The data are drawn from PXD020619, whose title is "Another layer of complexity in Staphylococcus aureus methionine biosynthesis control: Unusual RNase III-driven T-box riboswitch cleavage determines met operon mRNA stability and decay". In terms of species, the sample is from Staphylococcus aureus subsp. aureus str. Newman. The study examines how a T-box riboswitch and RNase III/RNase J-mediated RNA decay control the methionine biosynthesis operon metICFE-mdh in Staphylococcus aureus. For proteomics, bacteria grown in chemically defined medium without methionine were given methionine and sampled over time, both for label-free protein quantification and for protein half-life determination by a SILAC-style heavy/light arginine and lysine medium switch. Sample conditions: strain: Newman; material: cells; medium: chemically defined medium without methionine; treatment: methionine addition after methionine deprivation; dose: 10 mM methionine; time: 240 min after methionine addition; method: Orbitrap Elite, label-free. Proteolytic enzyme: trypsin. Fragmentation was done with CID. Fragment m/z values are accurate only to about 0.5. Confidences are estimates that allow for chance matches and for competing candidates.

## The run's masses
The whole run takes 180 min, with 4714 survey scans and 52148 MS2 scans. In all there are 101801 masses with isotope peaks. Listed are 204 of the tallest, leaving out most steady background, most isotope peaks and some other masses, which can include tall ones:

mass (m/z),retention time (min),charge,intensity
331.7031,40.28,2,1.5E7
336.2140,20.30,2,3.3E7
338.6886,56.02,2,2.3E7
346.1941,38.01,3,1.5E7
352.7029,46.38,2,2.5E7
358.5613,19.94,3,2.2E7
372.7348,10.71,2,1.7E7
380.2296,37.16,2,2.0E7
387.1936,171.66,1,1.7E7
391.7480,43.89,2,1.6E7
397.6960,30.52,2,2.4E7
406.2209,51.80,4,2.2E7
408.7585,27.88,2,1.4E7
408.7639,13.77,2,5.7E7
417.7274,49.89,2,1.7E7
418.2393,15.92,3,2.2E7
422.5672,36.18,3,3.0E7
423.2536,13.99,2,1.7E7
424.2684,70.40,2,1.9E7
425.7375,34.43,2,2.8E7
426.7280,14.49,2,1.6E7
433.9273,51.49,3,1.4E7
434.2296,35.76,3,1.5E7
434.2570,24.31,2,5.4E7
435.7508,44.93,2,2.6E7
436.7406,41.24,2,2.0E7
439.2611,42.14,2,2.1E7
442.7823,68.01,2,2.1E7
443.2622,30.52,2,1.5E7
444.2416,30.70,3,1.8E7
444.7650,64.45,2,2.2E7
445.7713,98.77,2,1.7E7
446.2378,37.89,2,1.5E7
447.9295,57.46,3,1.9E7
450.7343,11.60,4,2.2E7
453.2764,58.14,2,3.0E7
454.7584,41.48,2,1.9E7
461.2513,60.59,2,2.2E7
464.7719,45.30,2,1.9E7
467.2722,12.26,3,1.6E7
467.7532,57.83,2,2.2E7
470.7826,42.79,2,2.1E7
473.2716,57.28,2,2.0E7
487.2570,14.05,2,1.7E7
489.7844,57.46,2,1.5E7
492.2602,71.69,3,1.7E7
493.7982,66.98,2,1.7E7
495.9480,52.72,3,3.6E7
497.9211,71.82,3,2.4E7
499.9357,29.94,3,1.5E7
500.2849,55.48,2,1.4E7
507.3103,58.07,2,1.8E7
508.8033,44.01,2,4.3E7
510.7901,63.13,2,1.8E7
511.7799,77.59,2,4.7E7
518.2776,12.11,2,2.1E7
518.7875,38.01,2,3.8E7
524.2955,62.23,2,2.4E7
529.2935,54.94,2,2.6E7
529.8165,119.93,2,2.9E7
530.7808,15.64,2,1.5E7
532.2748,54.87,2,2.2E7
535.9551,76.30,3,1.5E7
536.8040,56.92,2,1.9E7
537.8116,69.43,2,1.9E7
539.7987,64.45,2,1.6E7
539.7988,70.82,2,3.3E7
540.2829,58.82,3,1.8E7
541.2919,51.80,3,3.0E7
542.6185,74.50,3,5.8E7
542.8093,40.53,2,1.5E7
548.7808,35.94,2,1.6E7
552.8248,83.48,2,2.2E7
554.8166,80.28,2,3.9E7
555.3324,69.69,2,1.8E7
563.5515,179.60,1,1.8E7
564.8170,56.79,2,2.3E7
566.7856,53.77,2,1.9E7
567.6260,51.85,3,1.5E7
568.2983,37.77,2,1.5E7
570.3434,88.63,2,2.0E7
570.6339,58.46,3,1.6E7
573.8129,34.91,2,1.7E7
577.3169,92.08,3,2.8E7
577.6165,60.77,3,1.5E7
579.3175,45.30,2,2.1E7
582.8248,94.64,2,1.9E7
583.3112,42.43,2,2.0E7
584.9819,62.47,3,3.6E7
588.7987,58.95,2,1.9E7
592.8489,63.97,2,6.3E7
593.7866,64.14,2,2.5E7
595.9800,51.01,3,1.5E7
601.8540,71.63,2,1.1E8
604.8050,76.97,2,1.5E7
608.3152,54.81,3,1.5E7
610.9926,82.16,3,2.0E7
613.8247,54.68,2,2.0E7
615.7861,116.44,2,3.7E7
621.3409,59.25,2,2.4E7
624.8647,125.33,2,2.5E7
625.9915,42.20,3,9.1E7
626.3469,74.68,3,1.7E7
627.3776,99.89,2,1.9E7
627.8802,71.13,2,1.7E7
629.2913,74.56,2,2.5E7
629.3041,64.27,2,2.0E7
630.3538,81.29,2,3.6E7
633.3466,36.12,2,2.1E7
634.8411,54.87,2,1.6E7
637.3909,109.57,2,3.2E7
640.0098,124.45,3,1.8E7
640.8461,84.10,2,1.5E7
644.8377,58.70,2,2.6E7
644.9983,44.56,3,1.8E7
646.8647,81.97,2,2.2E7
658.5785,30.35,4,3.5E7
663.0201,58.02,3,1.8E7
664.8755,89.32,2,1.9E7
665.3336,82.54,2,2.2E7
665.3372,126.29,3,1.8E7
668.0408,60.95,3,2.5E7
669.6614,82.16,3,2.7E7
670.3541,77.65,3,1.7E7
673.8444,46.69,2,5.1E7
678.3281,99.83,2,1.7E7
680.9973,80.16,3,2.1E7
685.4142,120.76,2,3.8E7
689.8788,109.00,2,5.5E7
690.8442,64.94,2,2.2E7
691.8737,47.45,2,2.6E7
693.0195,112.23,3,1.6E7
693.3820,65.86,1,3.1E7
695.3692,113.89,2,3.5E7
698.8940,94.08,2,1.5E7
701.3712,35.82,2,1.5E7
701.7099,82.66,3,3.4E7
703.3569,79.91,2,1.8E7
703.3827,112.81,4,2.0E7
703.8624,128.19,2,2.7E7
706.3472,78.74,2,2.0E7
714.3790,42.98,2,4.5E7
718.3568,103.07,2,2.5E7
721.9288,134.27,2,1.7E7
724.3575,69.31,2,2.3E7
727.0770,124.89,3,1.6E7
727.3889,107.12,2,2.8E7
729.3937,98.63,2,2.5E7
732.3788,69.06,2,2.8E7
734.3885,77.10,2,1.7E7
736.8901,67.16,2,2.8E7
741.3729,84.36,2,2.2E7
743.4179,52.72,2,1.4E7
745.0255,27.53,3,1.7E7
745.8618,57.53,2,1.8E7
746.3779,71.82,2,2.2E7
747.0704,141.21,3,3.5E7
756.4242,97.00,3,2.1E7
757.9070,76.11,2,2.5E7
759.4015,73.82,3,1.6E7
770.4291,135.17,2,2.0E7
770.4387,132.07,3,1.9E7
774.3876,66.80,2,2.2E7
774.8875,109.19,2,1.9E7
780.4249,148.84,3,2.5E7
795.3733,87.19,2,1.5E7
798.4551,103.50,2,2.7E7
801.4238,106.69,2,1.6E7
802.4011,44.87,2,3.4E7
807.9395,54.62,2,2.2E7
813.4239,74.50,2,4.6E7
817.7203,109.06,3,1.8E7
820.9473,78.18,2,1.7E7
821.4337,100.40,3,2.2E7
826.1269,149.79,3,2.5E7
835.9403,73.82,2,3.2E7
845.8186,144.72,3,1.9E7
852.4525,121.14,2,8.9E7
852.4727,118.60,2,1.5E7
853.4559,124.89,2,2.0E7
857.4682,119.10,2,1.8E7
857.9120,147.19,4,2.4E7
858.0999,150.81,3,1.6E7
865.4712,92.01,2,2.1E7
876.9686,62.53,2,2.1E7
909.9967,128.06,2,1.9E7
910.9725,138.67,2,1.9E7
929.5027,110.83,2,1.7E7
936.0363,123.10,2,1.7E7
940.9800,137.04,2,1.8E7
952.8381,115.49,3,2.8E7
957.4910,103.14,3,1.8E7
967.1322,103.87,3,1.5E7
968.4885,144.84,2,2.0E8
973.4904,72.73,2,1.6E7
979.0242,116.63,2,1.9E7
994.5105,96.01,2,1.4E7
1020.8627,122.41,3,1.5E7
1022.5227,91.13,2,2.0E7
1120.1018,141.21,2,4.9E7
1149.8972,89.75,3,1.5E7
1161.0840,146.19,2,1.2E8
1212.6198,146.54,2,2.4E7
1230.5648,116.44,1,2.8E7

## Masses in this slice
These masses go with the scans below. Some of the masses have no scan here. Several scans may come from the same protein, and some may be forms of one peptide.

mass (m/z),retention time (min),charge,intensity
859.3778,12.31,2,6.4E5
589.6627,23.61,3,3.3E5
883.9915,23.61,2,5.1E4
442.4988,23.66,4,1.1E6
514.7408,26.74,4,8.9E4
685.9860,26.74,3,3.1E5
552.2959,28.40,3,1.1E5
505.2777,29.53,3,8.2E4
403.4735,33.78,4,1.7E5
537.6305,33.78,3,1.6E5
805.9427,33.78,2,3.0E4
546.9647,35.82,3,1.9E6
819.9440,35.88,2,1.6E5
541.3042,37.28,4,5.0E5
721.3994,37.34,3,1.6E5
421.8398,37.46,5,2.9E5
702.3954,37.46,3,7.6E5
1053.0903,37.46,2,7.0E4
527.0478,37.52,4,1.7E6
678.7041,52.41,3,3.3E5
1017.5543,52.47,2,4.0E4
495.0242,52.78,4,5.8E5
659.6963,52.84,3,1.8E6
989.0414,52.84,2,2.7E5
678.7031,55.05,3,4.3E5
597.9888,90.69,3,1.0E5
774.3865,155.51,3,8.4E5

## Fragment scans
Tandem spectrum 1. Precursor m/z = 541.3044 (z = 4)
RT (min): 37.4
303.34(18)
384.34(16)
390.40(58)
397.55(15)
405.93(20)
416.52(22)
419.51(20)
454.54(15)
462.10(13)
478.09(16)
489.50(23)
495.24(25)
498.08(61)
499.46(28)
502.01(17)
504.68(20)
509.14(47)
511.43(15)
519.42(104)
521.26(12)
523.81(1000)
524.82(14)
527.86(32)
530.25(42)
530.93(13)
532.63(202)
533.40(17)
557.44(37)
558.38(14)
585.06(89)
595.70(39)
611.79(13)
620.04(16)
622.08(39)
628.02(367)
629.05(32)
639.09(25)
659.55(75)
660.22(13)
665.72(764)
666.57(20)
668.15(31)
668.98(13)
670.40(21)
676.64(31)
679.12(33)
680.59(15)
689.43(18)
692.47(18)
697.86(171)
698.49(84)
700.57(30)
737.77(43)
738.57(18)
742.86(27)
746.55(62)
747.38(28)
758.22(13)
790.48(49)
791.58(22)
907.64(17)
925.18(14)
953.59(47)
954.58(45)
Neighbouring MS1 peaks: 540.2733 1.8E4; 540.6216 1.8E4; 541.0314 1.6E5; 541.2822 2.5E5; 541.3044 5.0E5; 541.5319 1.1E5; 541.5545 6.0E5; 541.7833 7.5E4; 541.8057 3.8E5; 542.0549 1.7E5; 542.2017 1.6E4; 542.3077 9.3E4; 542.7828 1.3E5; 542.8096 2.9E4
Likeliest peptide: APIGRPSPMSPWGKPTLGK(cam)K
Conf.: 0.55
Also possible: APIGRPSPMSPWGK(cam)PTLGKK (0.10); APIGRPSPMSPWGKPTLGKK(cam) (0.05)
Protein: Large ribosomal subunit protein uL2 (rplB, A6QJ89), if the peptide is right
Peak labels (first sequence): y6 700.57; y10²⁺ 585.06; y18³⁺ 665.72; y19³⁺ 697.86; b5 495.24; y17³⁺ or y11²⁺ 628.02

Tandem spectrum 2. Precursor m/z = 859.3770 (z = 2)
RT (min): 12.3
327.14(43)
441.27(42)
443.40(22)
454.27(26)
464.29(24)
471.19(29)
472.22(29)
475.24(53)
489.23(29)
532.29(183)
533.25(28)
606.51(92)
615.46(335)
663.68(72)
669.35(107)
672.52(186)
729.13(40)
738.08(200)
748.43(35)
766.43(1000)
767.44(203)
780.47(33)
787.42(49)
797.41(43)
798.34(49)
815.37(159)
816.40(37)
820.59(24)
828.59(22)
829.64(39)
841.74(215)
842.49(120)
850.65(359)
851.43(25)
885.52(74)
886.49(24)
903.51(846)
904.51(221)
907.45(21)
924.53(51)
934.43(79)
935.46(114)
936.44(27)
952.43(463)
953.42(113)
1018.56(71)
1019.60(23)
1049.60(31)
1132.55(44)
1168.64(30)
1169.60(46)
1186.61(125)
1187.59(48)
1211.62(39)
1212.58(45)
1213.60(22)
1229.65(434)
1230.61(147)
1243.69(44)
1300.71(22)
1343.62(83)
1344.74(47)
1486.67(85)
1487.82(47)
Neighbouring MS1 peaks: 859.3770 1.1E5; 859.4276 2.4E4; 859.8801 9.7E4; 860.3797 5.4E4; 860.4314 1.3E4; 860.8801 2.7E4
Likeliest peptide: GSVMNPNDHPHGGGEGR
Conf.: 0.99
Also possible: nothing close
Protein: Large ribosomal subunit protein uL2 (rplB, A6QJ89)
Peak labels: y5 475.24; y6 532.29; y7 669.35; y8 766.43; y9 903.51; y10 1018.56; y11 1132.55; y12 1229.65; y12²⁺ 615.46; y13 1343.62; y13²⁺ 672.52; y14²⁺ 738.08; b5 489.23; b8 815.37; b9 952.43; b10 1049.60; b11 1186.61; b12 1243.69; b13 1300.71; b15 1486.67; y8-H2O 748.43; y9-H2O 885.52; y12-H2O 1211.62; y12-NH3 1212.58; y12-H2O²⁺ 606.51; b5-H2O 471.19; b5-NH3 472.22; b8-H2O 797.41; b8-NH3 798.34; b9-H2O 934.43; b9-NH3 935.46; b11-H2O 1168.64; b11-NH3 1169.60; a9 924.53; precursor-H2O²⁺ 850.65; y6+i 533.25; y8+i 767.44; b8+i 816.40; y9+i 904.51; b9-NH3+i 936.44; b9+i 953.42; y10+i 1019.60; b11+i 1187.59; y12-NH3+i 1213.60; y12+i 1230.61; y13+i 1344.74; b15+i 1487.82

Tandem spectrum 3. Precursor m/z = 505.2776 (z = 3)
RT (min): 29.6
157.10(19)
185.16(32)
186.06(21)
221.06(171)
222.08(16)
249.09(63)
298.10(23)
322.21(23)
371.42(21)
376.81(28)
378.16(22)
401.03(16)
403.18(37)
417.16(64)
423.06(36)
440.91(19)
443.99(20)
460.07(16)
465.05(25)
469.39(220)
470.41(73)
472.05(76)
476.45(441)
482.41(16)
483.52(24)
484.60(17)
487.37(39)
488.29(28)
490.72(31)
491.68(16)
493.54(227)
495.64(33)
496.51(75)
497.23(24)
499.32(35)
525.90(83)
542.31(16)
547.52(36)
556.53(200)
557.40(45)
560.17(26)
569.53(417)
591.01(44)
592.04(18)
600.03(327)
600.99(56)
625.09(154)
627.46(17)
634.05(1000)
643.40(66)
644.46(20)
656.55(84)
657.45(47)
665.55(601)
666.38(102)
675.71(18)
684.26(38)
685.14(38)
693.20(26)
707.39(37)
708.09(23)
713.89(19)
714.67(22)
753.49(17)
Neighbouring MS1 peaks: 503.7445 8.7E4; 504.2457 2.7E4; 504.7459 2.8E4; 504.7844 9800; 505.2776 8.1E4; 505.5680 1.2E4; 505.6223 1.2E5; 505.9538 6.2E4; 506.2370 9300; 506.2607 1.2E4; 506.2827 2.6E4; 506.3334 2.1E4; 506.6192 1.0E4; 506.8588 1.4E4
Likeliest peptide: SPMSPWGKPTLGKK
Conf.: 0.99
Also possible: nothing close
Protein: Large ribosomal subunit protein uL2 (rplB, A6QJ89)
Peak labels: y6 643.40; y10²⁺ 556.53; y11²⁺ 600.03; y12²⁺ 665.55; y13³⁺ 476.45; b2 185.16; b4 403.18; y12-H2O²⁺ 656.55; b3-H2O 298.10; y6+i 644.46

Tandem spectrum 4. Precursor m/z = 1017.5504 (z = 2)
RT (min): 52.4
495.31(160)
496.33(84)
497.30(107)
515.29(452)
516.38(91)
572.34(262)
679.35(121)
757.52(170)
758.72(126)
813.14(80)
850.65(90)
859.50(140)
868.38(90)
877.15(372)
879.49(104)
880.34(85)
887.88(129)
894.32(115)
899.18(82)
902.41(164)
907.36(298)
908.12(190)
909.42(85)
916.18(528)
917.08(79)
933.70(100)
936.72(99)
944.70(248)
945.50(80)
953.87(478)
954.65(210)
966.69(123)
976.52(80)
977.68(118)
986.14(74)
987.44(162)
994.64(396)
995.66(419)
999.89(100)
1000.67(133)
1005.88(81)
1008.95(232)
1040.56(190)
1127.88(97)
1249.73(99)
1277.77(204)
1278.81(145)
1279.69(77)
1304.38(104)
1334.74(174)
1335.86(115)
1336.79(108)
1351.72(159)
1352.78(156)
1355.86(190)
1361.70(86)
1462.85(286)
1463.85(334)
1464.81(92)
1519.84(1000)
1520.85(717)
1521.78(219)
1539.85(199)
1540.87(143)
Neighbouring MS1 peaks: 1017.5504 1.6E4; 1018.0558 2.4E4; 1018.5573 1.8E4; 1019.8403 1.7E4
Likeliest peptide: APIGRPSPMSPWGK(cam)PTLGK
Conf.: 0.75
Also possible: nothing close
Protein: Large ribosomal subunit protein uL2 (rplB, A6QJ89), if the peptide is right
Peak labels: y5 515.29; y7 757.52; y9 1040.56; y10 1127.88; y12 1355.86; y14 1539.85; y16²⁺ 877.15; y17²⁺ 933.70; b5 495.31; b7 679.35; b10 994.64; b12 1277.77; b13 1334.74; b14 1519.84; b17²⁺ 916.18; y5-H2O 497.30; b10-H2O 976.52; y5+i 516.38; b12+i 1278.81; b13+i 1335.86; b14+i 1520.85; y14+i 1540.87

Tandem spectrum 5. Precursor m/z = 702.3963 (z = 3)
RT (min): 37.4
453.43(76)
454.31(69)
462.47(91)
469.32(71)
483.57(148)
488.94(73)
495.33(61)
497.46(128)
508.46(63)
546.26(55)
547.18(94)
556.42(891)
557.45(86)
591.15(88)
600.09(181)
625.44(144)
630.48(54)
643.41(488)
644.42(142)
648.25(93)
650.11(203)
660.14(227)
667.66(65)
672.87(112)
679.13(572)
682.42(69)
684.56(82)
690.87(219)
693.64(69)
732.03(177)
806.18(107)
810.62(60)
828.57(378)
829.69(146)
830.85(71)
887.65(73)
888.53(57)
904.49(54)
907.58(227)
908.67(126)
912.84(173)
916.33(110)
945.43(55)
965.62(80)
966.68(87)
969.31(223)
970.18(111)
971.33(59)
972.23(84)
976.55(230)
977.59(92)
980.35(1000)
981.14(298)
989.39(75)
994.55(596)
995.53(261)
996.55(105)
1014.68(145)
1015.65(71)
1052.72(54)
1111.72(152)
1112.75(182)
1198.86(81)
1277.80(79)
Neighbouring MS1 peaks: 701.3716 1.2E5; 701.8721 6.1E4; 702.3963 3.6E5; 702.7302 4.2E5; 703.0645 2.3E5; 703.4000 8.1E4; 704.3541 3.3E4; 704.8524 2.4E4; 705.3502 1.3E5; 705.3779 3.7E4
Relative to scan 3, the neutral mass is about 591.36 Da heavier. Shared peaks include that scan's y6, y10²⁺ and y11²⁺. Shifted by that mass: scan 3's b4 to 994.55 (b10 here).
Likeliest peptide: APIGRPSPMSPWGKPTLGKK
Conf.: 0.99
Also possible: nothing close
Protein: Large ribosomal subunit protein uL2 (rplB, A6QJ89)
Peak labels: y6 643.41; y8 828.57; y9 1014.68; y10 1111.72; y10²⁺ 556.42; y11 1198.86; y11²⁺ 600.09; y15²⁺ 806.18; y17²⁺ 912.84; y18²⁺ 969.31; y19³⁺ 679.13; b5 495.33; b10 994.55; b12 1277.80; b14²⁺ 732.03; b17²⁺ 887.65; b18²⁺ 916.33; b19²⁺ 980.35; y6-H2O 625.44; y8-H2O 810.62; b10-H2O 976.55; b12-H2O²⁺ 630.48; y6+i 644.42; y8+i 829.69; b10-H2O+i 977.59; b10+i 995.53; y9+i 1015.65

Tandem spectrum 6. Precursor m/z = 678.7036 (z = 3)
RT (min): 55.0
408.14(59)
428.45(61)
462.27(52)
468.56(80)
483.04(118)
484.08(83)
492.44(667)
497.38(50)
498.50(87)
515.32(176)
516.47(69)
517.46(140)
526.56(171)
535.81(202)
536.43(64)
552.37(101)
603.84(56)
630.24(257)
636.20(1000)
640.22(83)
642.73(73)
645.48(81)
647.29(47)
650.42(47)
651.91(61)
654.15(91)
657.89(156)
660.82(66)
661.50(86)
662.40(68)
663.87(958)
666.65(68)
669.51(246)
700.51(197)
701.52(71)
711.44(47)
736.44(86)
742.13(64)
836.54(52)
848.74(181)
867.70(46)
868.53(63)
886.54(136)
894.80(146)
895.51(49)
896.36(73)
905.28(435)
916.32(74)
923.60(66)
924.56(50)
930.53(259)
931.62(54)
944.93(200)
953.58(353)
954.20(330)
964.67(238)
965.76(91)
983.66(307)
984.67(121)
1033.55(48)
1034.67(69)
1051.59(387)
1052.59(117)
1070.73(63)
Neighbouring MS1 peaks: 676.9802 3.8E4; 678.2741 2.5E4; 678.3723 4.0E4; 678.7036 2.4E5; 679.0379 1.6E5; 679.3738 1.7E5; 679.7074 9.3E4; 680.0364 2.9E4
Likeliest peptide: (cam)-APIGRPSPMSPWGKPTLGK
Conf.: 0.80
Also possible: nothing close
Protein: Large ribosomal subunit protein uL2 (rplB, A6QJ89), if the peptide is right
Peak labels: y5 515.32; y7 700.51; y8 886.54; y9 983.66; y9²⁺ 492.44; y10 1070.73; y10²⁺ 535.81; y14²⁺ 742.13; y16²⁺ 848.74; y17²⁺ 905.28; y18²⁺ 953.58; y18³⁺ 636.20; b5 552.37; b7 736.44; b9 964.67; b9²⁺ 483.04; b10 1051.59; b10²⁺ 526.56; y5-H2O 497.38; y8-H2O 868.53; b10-H2O 1033.55; b10-H2O²⁺ 517.46; b18³⁺ or y18-H2O³⁺ 630.24; y5+i 516.47; y7+i 701.52; b9+i 965.76; y9+i 984.67; b10+i 1052.59

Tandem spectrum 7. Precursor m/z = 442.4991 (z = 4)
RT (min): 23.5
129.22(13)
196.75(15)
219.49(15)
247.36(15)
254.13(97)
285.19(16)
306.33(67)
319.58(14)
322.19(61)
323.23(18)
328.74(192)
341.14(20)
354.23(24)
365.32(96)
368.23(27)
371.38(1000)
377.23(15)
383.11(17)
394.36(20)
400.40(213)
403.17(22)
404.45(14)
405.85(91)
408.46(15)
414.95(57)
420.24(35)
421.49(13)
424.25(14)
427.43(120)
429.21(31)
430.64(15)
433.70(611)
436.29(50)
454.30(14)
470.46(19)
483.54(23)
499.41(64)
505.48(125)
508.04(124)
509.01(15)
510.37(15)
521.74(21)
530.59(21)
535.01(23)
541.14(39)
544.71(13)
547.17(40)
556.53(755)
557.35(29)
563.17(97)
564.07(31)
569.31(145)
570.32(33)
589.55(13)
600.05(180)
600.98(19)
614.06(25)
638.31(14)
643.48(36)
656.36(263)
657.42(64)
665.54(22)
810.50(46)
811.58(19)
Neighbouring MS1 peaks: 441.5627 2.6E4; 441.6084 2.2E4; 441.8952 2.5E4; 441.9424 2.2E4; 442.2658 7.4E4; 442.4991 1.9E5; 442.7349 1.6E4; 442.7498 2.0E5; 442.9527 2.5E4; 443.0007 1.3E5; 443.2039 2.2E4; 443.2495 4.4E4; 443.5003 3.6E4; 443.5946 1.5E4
Against scan 3, this peptide measures about 253.16 Da heavier. The peaks in common include that scan's y6, y10²⁺, y11²⁺ and y12²⁺. Moved by the same mass: scan 3's b4 to 656.36 (b6 here).
Likeliest peptide: RPSPMSPWGKPTLGKK
Conf.: 0.99
Also possible: nothing close
Protein: Large ribosomal subunit protein uL2 (rplB, A6QJ89)
Peak labels: y6 643.48; y8²⁺ 414.95; y9²⁺ 508.04; y10²⁺ 556.53; y10³⁺ 371.38; y11²⁺ 600.05; y11³⁺ 400.40; y12²⁺ 665.54; y14³⁺ 505.48; b2 254.13; b5 569.31; b6 656.36; b6²⁺ 328.74; b10²⁺ 563.17; y4-H2O 427.43; y8-H2O²⁺ 405.85; b4-H2O 420.24; b5+i 570.32; b6+i 657.42

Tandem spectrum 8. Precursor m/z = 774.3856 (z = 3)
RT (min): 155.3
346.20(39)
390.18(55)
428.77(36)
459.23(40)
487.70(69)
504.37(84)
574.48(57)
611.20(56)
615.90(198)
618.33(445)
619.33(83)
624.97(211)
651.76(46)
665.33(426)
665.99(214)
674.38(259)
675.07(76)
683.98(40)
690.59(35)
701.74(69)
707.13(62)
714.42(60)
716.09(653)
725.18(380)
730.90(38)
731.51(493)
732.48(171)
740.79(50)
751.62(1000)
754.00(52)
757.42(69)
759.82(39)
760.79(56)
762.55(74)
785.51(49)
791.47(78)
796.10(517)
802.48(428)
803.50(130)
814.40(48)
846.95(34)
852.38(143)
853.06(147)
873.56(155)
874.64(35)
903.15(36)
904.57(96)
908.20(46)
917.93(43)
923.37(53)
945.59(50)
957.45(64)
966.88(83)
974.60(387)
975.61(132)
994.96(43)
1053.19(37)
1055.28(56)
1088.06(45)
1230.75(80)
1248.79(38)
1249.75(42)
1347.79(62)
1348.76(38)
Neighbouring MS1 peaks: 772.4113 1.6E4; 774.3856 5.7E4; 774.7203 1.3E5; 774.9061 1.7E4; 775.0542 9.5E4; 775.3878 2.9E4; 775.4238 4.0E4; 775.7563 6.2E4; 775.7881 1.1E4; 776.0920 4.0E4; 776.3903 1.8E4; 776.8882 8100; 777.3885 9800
Likeliest peptide: unknown

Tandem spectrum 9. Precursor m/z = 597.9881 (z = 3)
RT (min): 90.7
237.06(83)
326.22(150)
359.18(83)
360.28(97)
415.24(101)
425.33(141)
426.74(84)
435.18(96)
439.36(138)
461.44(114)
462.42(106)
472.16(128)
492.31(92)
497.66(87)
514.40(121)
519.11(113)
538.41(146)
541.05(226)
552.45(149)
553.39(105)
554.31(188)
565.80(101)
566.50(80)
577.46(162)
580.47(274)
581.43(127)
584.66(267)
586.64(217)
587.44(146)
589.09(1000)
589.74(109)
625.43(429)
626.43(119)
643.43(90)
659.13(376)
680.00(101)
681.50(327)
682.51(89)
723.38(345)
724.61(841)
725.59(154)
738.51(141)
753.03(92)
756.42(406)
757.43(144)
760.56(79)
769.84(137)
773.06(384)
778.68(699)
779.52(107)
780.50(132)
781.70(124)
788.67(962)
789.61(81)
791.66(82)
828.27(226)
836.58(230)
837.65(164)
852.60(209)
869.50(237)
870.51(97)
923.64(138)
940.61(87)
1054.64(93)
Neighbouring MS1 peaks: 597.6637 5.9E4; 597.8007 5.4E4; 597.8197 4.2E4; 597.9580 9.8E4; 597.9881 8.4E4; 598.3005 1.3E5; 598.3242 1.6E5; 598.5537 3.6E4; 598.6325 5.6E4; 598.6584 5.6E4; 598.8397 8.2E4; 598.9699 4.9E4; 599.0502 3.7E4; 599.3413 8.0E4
Likeliest peptide: HVFEQDIANLSIHLR
Conf.: 0.99
Also possible: nothing close
Protein: Probable tRNA-dihydrouridine synthase (dus, P67716)
Peak labels: y3 425.33; y4 538.41; y5 625.43; y6 738.51; y7 852.60; y8 923.64; y13²⁺ 778.68; y14²⁺ 828.27; b2 237.06; b6 756.42; b7 869.50; b7²⁺ 435.18; b8 940.61; b9 1054.64; b10²⁺ 584.66; b13²⁺ 753.03; y9²⁺ or b9-H2O²⁺ 519.11; y5+i 626.43; b6+i 757.43; b7+i 870.51

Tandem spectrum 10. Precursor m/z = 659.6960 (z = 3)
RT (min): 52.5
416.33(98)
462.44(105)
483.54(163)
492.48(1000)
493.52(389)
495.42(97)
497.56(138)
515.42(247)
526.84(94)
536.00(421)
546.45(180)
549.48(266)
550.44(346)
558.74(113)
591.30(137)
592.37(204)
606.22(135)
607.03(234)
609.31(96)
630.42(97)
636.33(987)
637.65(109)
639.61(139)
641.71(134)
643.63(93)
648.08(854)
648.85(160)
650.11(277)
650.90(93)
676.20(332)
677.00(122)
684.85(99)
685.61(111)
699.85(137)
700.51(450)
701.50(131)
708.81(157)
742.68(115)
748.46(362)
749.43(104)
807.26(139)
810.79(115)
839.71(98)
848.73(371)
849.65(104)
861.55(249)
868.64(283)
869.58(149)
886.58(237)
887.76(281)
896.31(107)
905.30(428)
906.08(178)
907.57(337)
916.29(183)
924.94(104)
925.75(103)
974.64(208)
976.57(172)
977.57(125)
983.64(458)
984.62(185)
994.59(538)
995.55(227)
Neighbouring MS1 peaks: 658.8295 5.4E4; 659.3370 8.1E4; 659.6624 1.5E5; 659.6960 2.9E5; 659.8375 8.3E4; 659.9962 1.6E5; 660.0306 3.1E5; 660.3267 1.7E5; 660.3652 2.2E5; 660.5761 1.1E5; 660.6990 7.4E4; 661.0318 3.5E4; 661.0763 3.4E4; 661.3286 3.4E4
Compared with scan 5, the neutral mass is about 128.10 Da lighter. Shared peaks include that scan's b5, b10, b17²⁺ and b18²⁺. Shifted by that mass, divided by the ion's charge: that scan's y6 to 515.42 (y5 here), y8 to 700.51 (y7 here), y9 to 886.58 (y8 here), y10 to 983.64 (y9 here), y10²⁺ to 492.48 (y9²⁺ here).
Likeliest peptide: APIGRPSPMSPWGKPTLGK
Conf.: 0.99
Also possible: nothing close
Protein: Large ribosomal subunit protein uL2 (rplB, A6QJ89)
Peak labels: y5 515.42; y7 700.51; y8 886.58; y9 983.64; y9²⁺ 492.48; y10²⁺ 536.00; y12²⁺ 650.11; y16²⁺ 848.73; y17²⁺ 905.30; y18³⁺ 636.33; b5 495.42; b6 592.37; b9 907.57; b10 994.59; b11²⁺ 546.45; b12²⁺ 639.61; b17²⁺ 887.76; b18²⁺ 916.29; b10-H2O 976.57; y7+i 701.50; b10-H2O+i 977.57; y9+i 984.62; b10+i 995.55

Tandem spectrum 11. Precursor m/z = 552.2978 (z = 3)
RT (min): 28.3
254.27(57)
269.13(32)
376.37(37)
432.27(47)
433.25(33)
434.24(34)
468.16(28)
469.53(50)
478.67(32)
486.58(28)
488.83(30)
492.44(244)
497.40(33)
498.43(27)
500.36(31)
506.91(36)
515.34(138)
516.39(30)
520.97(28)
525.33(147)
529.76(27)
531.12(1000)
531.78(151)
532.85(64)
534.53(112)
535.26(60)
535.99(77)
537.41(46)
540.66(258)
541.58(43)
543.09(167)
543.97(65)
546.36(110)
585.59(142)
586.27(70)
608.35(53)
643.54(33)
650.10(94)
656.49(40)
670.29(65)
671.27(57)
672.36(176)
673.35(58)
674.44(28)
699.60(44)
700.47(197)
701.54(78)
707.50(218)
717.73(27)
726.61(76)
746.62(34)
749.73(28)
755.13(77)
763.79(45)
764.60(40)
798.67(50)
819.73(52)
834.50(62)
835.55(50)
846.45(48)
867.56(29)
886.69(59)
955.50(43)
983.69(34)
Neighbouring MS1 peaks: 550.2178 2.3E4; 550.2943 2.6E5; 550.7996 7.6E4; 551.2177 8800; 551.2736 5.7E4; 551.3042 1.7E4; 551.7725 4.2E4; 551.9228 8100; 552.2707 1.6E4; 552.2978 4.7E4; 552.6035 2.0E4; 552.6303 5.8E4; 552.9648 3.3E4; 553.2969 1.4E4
Relative to scan 10, this peptide measures about 322.19 Da lighter. Recurring here: that scan's y5, y7, y9, y9²⁺ and y10²⁺. Moved by the same mass: that scan's b10 to 672.36 (b6 here).
Likeliest peptide: RPSPM(ox)SPWGKPTLGK
Conf.: 0.98
Also possible: nothing close
Protein: Large ribosomal subunit protein uL2 (rplB, A6QJ89)
Peak labels: y5 515.34; y6 643.54; y7 700.47; y9 983.69; y9²⁺ 492.44; y10²⁺ 535.99; b2 254.27; b6 672.36; b8 955.50; b9²⁺ 506.91; precursor-H2O³⁺ 546.36; y5+i 516.39; b6+i 673.35

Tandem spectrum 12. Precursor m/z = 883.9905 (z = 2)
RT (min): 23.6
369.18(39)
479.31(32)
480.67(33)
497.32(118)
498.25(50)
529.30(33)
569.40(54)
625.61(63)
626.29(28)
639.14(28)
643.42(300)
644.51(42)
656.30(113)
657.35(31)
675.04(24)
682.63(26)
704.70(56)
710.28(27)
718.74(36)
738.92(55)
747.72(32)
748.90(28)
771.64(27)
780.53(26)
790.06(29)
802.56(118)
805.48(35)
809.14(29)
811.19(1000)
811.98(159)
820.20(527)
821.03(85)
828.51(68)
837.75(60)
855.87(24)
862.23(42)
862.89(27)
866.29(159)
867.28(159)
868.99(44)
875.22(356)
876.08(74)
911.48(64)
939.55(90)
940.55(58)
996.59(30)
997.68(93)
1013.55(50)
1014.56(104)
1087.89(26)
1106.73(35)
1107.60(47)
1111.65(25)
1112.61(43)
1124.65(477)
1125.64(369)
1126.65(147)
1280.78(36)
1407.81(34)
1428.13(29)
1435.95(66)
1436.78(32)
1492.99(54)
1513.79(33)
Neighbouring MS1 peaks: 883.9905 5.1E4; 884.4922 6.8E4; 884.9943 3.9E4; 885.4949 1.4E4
The same neutral mass as scan 7, at another charge and at about the same time. Recurring here: that scan's b5, b6 and y6.
Likeliest peptide: RPSPMSPWGKPTLGKK
Conf.: 0.99
Also possible: nothing close
Protein: Large ribosomal subunit protein uL2 (rplB, A6QJ89)
Peak labels: y6 643.42; y7 771.64; y8 828.51; y9 1014.56; y10 1111.65; y14 1513.79; b5 569.40; b6 656.30; b8 939.55; b10 1124.65; b13 1435.95; b15²⁺ 811.19; y5-NH3 529.30; y9-NH3 997.68; b10-NH3 1107.60; a8 911.48; a13 1407.81; precursor-H2O²⁺ 875.22; y6+i 644.51; b6+i 657.35; b8+i 940.55; b10+i 1125.64; b13+i 1436.78

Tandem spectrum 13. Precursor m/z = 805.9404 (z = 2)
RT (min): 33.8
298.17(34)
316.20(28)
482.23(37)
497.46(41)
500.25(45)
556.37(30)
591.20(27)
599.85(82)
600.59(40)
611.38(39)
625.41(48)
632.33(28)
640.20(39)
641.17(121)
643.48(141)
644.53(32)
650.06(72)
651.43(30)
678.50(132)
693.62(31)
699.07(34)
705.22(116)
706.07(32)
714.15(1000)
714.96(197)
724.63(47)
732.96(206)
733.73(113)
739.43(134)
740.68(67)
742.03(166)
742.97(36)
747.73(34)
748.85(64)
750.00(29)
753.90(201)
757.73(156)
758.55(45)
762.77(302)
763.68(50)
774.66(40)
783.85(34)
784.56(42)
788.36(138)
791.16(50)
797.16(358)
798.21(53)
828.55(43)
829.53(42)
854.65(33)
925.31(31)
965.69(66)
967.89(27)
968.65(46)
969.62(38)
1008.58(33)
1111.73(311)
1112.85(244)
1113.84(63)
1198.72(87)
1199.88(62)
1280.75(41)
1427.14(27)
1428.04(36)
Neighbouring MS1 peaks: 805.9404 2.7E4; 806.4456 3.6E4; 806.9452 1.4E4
Relative to scan 3, the neutral mass is about 97.06 Da heavier. Recurring here: scan 3's y6, y10²⁺ and y11²⁺. Moved by the same mass, divided by the ion's charge: scan 3's b4 to 500.25 (b5 here), y12²⁺ to 714.15 (y13²⁺ here).
Likeliest peptide: PSPMSPWGKPTLGKK
Conf.: 0.99
Also possible: nothing close
Protein: Large ribosomal subunit protein uL2 (rplB, A6QJ89)
Peak labels: y6 643.48; y8 828.55; y10 1111.73; y10²⁺ 556.37; y11 1198.72; y11²⁺ 599.85; y13²⁺ 714.15; y14²⁺ 757.73; b5 500.25; b9 968.65; b14²⁺ 732.96; y6-H2O 625.41; y13-H2O²⁺ 705.22; b5-H2O 482.23; precursor-H2O²⁺ 797.16; y6+i 644.53; y10+i 1112.85; y11+i 1199.88

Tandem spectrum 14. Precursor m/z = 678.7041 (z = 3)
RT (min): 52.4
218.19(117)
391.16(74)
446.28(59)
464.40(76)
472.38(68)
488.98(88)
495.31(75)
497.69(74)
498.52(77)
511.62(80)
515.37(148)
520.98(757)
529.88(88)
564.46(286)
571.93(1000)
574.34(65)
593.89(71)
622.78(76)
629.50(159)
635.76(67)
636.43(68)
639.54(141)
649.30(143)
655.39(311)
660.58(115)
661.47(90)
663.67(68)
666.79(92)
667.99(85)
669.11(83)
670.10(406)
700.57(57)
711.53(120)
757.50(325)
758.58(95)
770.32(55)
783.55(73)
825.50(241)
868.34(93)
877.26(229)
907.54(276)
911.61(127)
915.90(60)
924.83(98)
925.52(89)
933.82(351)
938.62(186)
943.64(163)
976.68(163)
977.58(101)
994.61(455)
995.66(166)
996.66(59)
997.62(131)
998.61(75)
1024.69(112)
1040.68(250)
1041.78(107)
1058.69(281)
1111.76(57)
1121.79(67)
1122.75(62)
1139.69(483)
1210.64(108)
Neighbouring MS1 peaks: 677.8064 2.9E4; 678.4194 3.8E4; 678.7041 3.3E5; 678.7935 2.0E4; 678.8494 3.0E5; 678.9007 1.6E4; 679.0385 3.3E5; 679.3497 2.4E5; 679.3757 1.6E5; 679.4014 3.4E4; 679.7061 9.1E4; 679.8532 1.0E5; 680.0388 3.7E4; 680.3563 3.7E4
Against scan 10, the neutral mass is about 57.02 Da heavier. The peaks in common include scan 10's b5, b9, b10, b12²⁺ and y5. Shifted by that mass, divided by the ion's charge: scan 10's b17²⁺ to 915.90, y7 to 757.50, y8 to 943.64, y9 to 1040.68, y9²⁺ to 520.98.
Likeliest peptide: APIGRPSPMSPWGK(cam)PTLGK
Conf.: 0.70
Also possible: nothing close
Protein: Large ribosomal subunit protein uL2 (rplB, A6QJ89), if the peptide is right
Peak labels: y5 515.37; y6 700.57; y7 757.50; y8 943.64; y8²⁺ 472.38; y9 1040.68; y9²⁺ 520.98; y14²⁺ 770.32; y16²⁺ 877.26; y17²⁺ 933.82; y17³⁺ 622.78; y18³⁺ 655.39; b5 495.31; b9 907.54; b10 994.61; b10²⁺ 497.69; b12²⁺ 639.54; b17²⁺ 915.90; b6-H2O 574.34; b10-H2O²⁺ 488.98; y10²⁺ or a6 564.46; y7+i 758.58; b10+i 995.66; y9+i 1041.78

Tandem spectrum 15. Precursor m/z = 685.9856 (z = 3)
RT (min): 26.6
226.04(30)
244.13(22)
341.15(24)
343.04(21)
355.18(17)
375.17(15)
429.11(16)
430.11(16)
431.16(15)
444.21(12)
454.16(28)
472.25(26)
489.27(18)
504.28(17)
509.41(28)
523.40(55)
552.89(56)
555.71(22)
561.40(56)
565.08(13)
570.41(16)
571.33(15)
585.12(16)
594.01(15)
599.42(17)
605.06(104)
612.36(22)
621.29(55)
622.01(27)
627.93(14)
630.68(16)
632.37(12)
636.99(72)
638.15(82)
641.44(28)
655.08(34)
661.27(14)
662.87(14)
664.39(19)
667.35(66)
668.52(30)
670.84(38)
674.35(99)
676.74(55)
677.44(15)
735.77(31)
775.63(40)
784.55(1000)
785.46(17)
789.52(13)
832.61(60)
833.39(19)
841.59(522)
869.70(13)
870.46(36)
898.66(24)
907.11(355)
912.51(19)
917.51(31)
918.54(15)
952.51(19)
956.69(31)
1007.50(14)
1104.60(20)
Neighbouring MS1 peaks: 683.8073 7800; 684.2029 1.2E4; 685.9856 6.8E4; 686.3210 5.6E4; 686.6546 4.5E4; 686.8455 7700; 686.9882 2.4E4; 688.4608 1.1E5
Compared with scan 2, the neutral mass is about 338.20 Da heavier. Shifted by that mass, divided by the ion's charge: that scan's y6 to 870.46 (y10 here), y8 to 1104.60 (y12 here), y12²⁺ to 784.55 (y16²⁺ here), y13²⁺ to 841.59 (y17²⁺ here), y14²⁺ to 907.11 (y18²⁺ here).
Likeliest peptide: GSVMNPNDHPHGGGEGRAPIG
Conf.: 0.99
Also possible: nothing close
Protein: Large ribosomal subunit protein uL2 (rplB, A6QJ89)
Peak labels: y10 870.46; y12 1104.60; y12²⁺ 552.89; y13²⁺ 621.29; y16²⁺ 784.55; y17²⁺ 841.59; y18²⁺ 907.11; y18³⁺ 605.06; y19²⁺ 956.69; y19³⁺ 638.15; b3 244.13; b3-H2O 226.04; b5-NH3 472.25

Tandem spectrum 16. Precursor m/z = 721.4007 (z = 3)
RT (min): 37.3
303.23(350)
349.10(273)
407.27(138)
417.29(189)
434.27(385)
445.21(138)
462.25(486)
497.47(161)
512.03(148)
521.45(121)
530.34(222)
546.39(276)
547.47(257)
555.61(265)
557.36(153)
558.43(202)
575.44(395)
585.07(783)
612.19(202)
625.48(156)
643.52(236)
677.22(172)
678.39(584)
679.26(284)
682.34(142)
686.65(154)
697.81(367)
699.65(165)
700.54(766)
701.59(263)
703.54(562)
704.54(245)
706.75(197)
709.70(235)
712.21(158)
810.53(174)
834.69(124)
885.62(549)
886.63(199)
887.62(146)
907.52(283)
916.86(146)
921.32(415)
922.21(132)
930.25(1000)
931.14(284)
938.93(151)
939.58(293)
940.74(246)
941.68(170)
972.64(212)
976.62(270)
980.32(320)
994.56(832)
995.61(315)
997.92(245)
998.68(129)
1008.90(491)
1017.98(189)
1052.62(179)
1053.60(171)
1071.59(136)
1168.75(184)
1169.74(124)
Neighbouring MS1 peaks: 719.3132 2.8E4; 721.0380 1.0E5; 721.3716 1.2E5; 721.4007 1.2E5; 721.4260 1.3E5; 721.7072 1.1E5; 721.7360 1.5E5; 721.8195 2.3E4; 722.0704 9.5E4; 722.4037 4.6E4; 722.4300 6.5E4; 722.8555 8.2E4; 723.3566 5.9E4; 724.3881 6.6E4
Against scan 5, this peptide measures about 57.01 Da heavier. Recurring here: that scan's b10. Shifted by that mass, divided by the ion's charge: that scan's b19²⁺ to 1008.90, y6 to 700.54, y8 to 885.62, y9 to 1071.59, y10 to 1168.75.
Likeliest peptide: APIGRPSPMSPWGKPTLGK(cam)K
Conf.: 0.55
Also possible: APIGRPSPMSPWGK(cam)PTLGKK (0.15)
Protein: Large ribosomal subunit protein uL2 (rplB, A6QJ89), if the peptide is right
Peak labels (first sequence): y6 700.54; y8 885.62; y9 1071.59; y10 1168.75; y10²⁺ 585.07; y15²⁺ 834.69; y18²⁺ 997.92; y19³⁺ 697.81; b9 907.52; b10 994.56; b11²⁺ 546.39; b19²⁺ 1008.90; y7-H2O 810.53; y6+i 701.59; y8+i 886.63; b10+i 995.61; y10+i 1169.74

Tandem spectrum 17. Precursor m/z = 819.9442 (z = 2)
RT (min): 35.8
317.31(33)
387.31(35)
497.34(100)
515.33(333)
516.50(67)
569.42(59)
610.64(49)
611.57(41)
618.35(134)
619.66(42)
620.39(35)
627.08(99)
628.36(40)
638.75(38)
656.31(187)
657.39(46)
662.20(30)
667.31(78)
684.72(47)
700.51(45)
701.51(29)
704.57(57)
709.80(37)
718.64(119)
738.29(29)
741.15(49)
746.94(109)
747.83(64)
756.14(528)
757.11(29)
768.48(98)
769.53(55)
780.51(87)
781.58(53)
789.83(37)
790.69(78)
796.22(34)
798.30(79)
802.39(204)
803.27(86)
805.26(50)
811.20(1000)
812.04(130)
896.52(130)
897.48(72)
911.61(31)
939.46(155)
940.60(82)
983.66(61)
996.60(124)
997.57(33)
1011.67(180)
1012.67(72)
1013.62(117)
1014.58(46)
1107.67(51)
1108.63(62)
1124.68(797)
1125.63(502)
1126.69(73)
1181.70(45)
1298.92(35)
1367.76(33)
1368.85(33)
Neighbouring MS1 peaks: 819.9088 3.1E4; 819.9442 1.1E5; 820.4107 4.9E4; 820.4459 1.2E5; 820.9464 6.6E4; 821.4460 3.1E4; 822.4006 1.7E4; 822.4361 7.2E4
Compared with scan 11, the neutral mass is about 16.00 Da lighter. Shared peaks include scan 11's y5, y7 and y9. Shifted by that mass: scan 11's b6 to 656.31, b8 to 939.46.
Likeliest peptide: RPSPMSPWGKPTLGK
Conf.: 0.99
Also possible: nothing close
Protein: Large ribosomal subunit protein uL2 (rplB, A6QJ89)
Peak labels: y3 317.31; y5 515.33; y7 700.51; y9 983.66; b5 569.42; b6 656.31; b8 939.46; b9 996.60; b10 1124.68; b13²⁺ 718.64; b14²⁺ 746.94; y5-H2O 497.34; y13-H2O 1367.76; b10-NH3 1107.67; a6 628.36; precursor-H2O²⁺ 811.20; y5+i 516.50; b6+i 657.39; b8+i 940.60; b9+i 997.57; b10+i 1125.63; y13-H2O+i 1368.85

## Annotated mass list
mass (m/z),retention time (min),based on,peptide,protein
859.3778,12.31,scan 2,GSVMNPNDHPHGGGEGR,rplB
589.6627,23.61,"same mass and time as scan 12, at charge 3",RPSPMSPWGKPTLGKK,rplB
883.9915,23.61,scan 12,RPSPMSPWGKPTLGKK,rplB
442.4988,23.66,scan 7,RPSPMSPWGKPTLGKK,rplB
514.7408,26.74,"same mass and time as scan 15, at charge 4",GSVMNPNDHPHGGGEGRAPIG,rplB
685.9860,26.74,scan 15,GSVMNPNDHPHGGGEGRAPIG,rplB
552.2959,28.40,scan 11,RPSPM(ox)SPWGKPTLGK,rplB
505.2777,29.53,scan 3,SPMSPWGKPTLGKK,rplB
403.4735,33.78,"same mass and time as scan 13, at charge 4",PSPMSPWGKPTLGKK,rplB
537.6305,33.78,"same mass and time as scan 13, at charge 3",PSPMSPWGKPTLGKK,rplB
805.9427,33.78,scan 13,PSPMSPWGKPTLGKK,rplB
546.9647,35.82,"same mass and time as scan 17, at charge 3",RPSPMSPWGKPTLGK,rplB
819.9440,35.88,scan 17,RPSPMSPWGKPTLGK,rplB
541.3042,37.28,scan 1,APIGRPSPMSPWGKPTLGK(cam)K (uncertain),"rplB, if the peptide is right"
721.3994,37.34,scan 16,APIGRPSPMSPWGKPTLGK(cam)K (uncertain),"rplB, if the peptide is right"
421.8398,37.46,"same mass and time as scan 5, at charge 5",APIGRPSPMSPWGKPTLGKK,rplB
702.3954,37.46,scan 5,APIGRPSPMSPWGKPTLGKK,rplB
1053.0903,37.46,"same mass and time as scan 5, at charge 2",APIGRPSPMSPWGKPTLGKK,rplB
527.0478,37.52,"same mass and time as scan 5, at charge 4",APIGRPSPMSPWGKPTLGKK,rplB
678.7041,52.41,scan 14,APIGRPSPMSPWGK(cam)PTLGK (uncertain),"rplB, if the peptide is right"
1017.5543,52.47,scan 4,APIGRPSPMSPWGK(cam)PTLGK (uncertain),"rplB, if the peptide is right"
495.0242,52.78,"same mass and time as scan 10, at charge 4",APIGRPSPMSPWGKPTLGK,rplB
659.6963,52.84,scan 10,APIGRPSPMSPWGKPTLGK,rplB
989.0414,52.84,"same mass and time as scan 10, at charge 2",APIGRPSPMSPWGKPTLGK,rplB
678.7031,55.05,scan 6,(cam)-APIGRPSPMSPWGKPTLGK (uncertain),"rplB, if the peptide is right"
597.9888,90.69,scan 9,HVFEQDIANLSIHLR,dus
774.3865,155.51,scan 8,unlabelled,-

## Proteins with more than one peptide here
- Scans 2, 3, 5, 7, 10, 11, 12, 13, 15 and 17: 8 peptides of Large ribosomal subunit protein uL2 (rplB, A6QJ89). These scans cover residues 222-258 of its 277 residues. Scans 1, 4, 6, 14 and 16 may belong here too.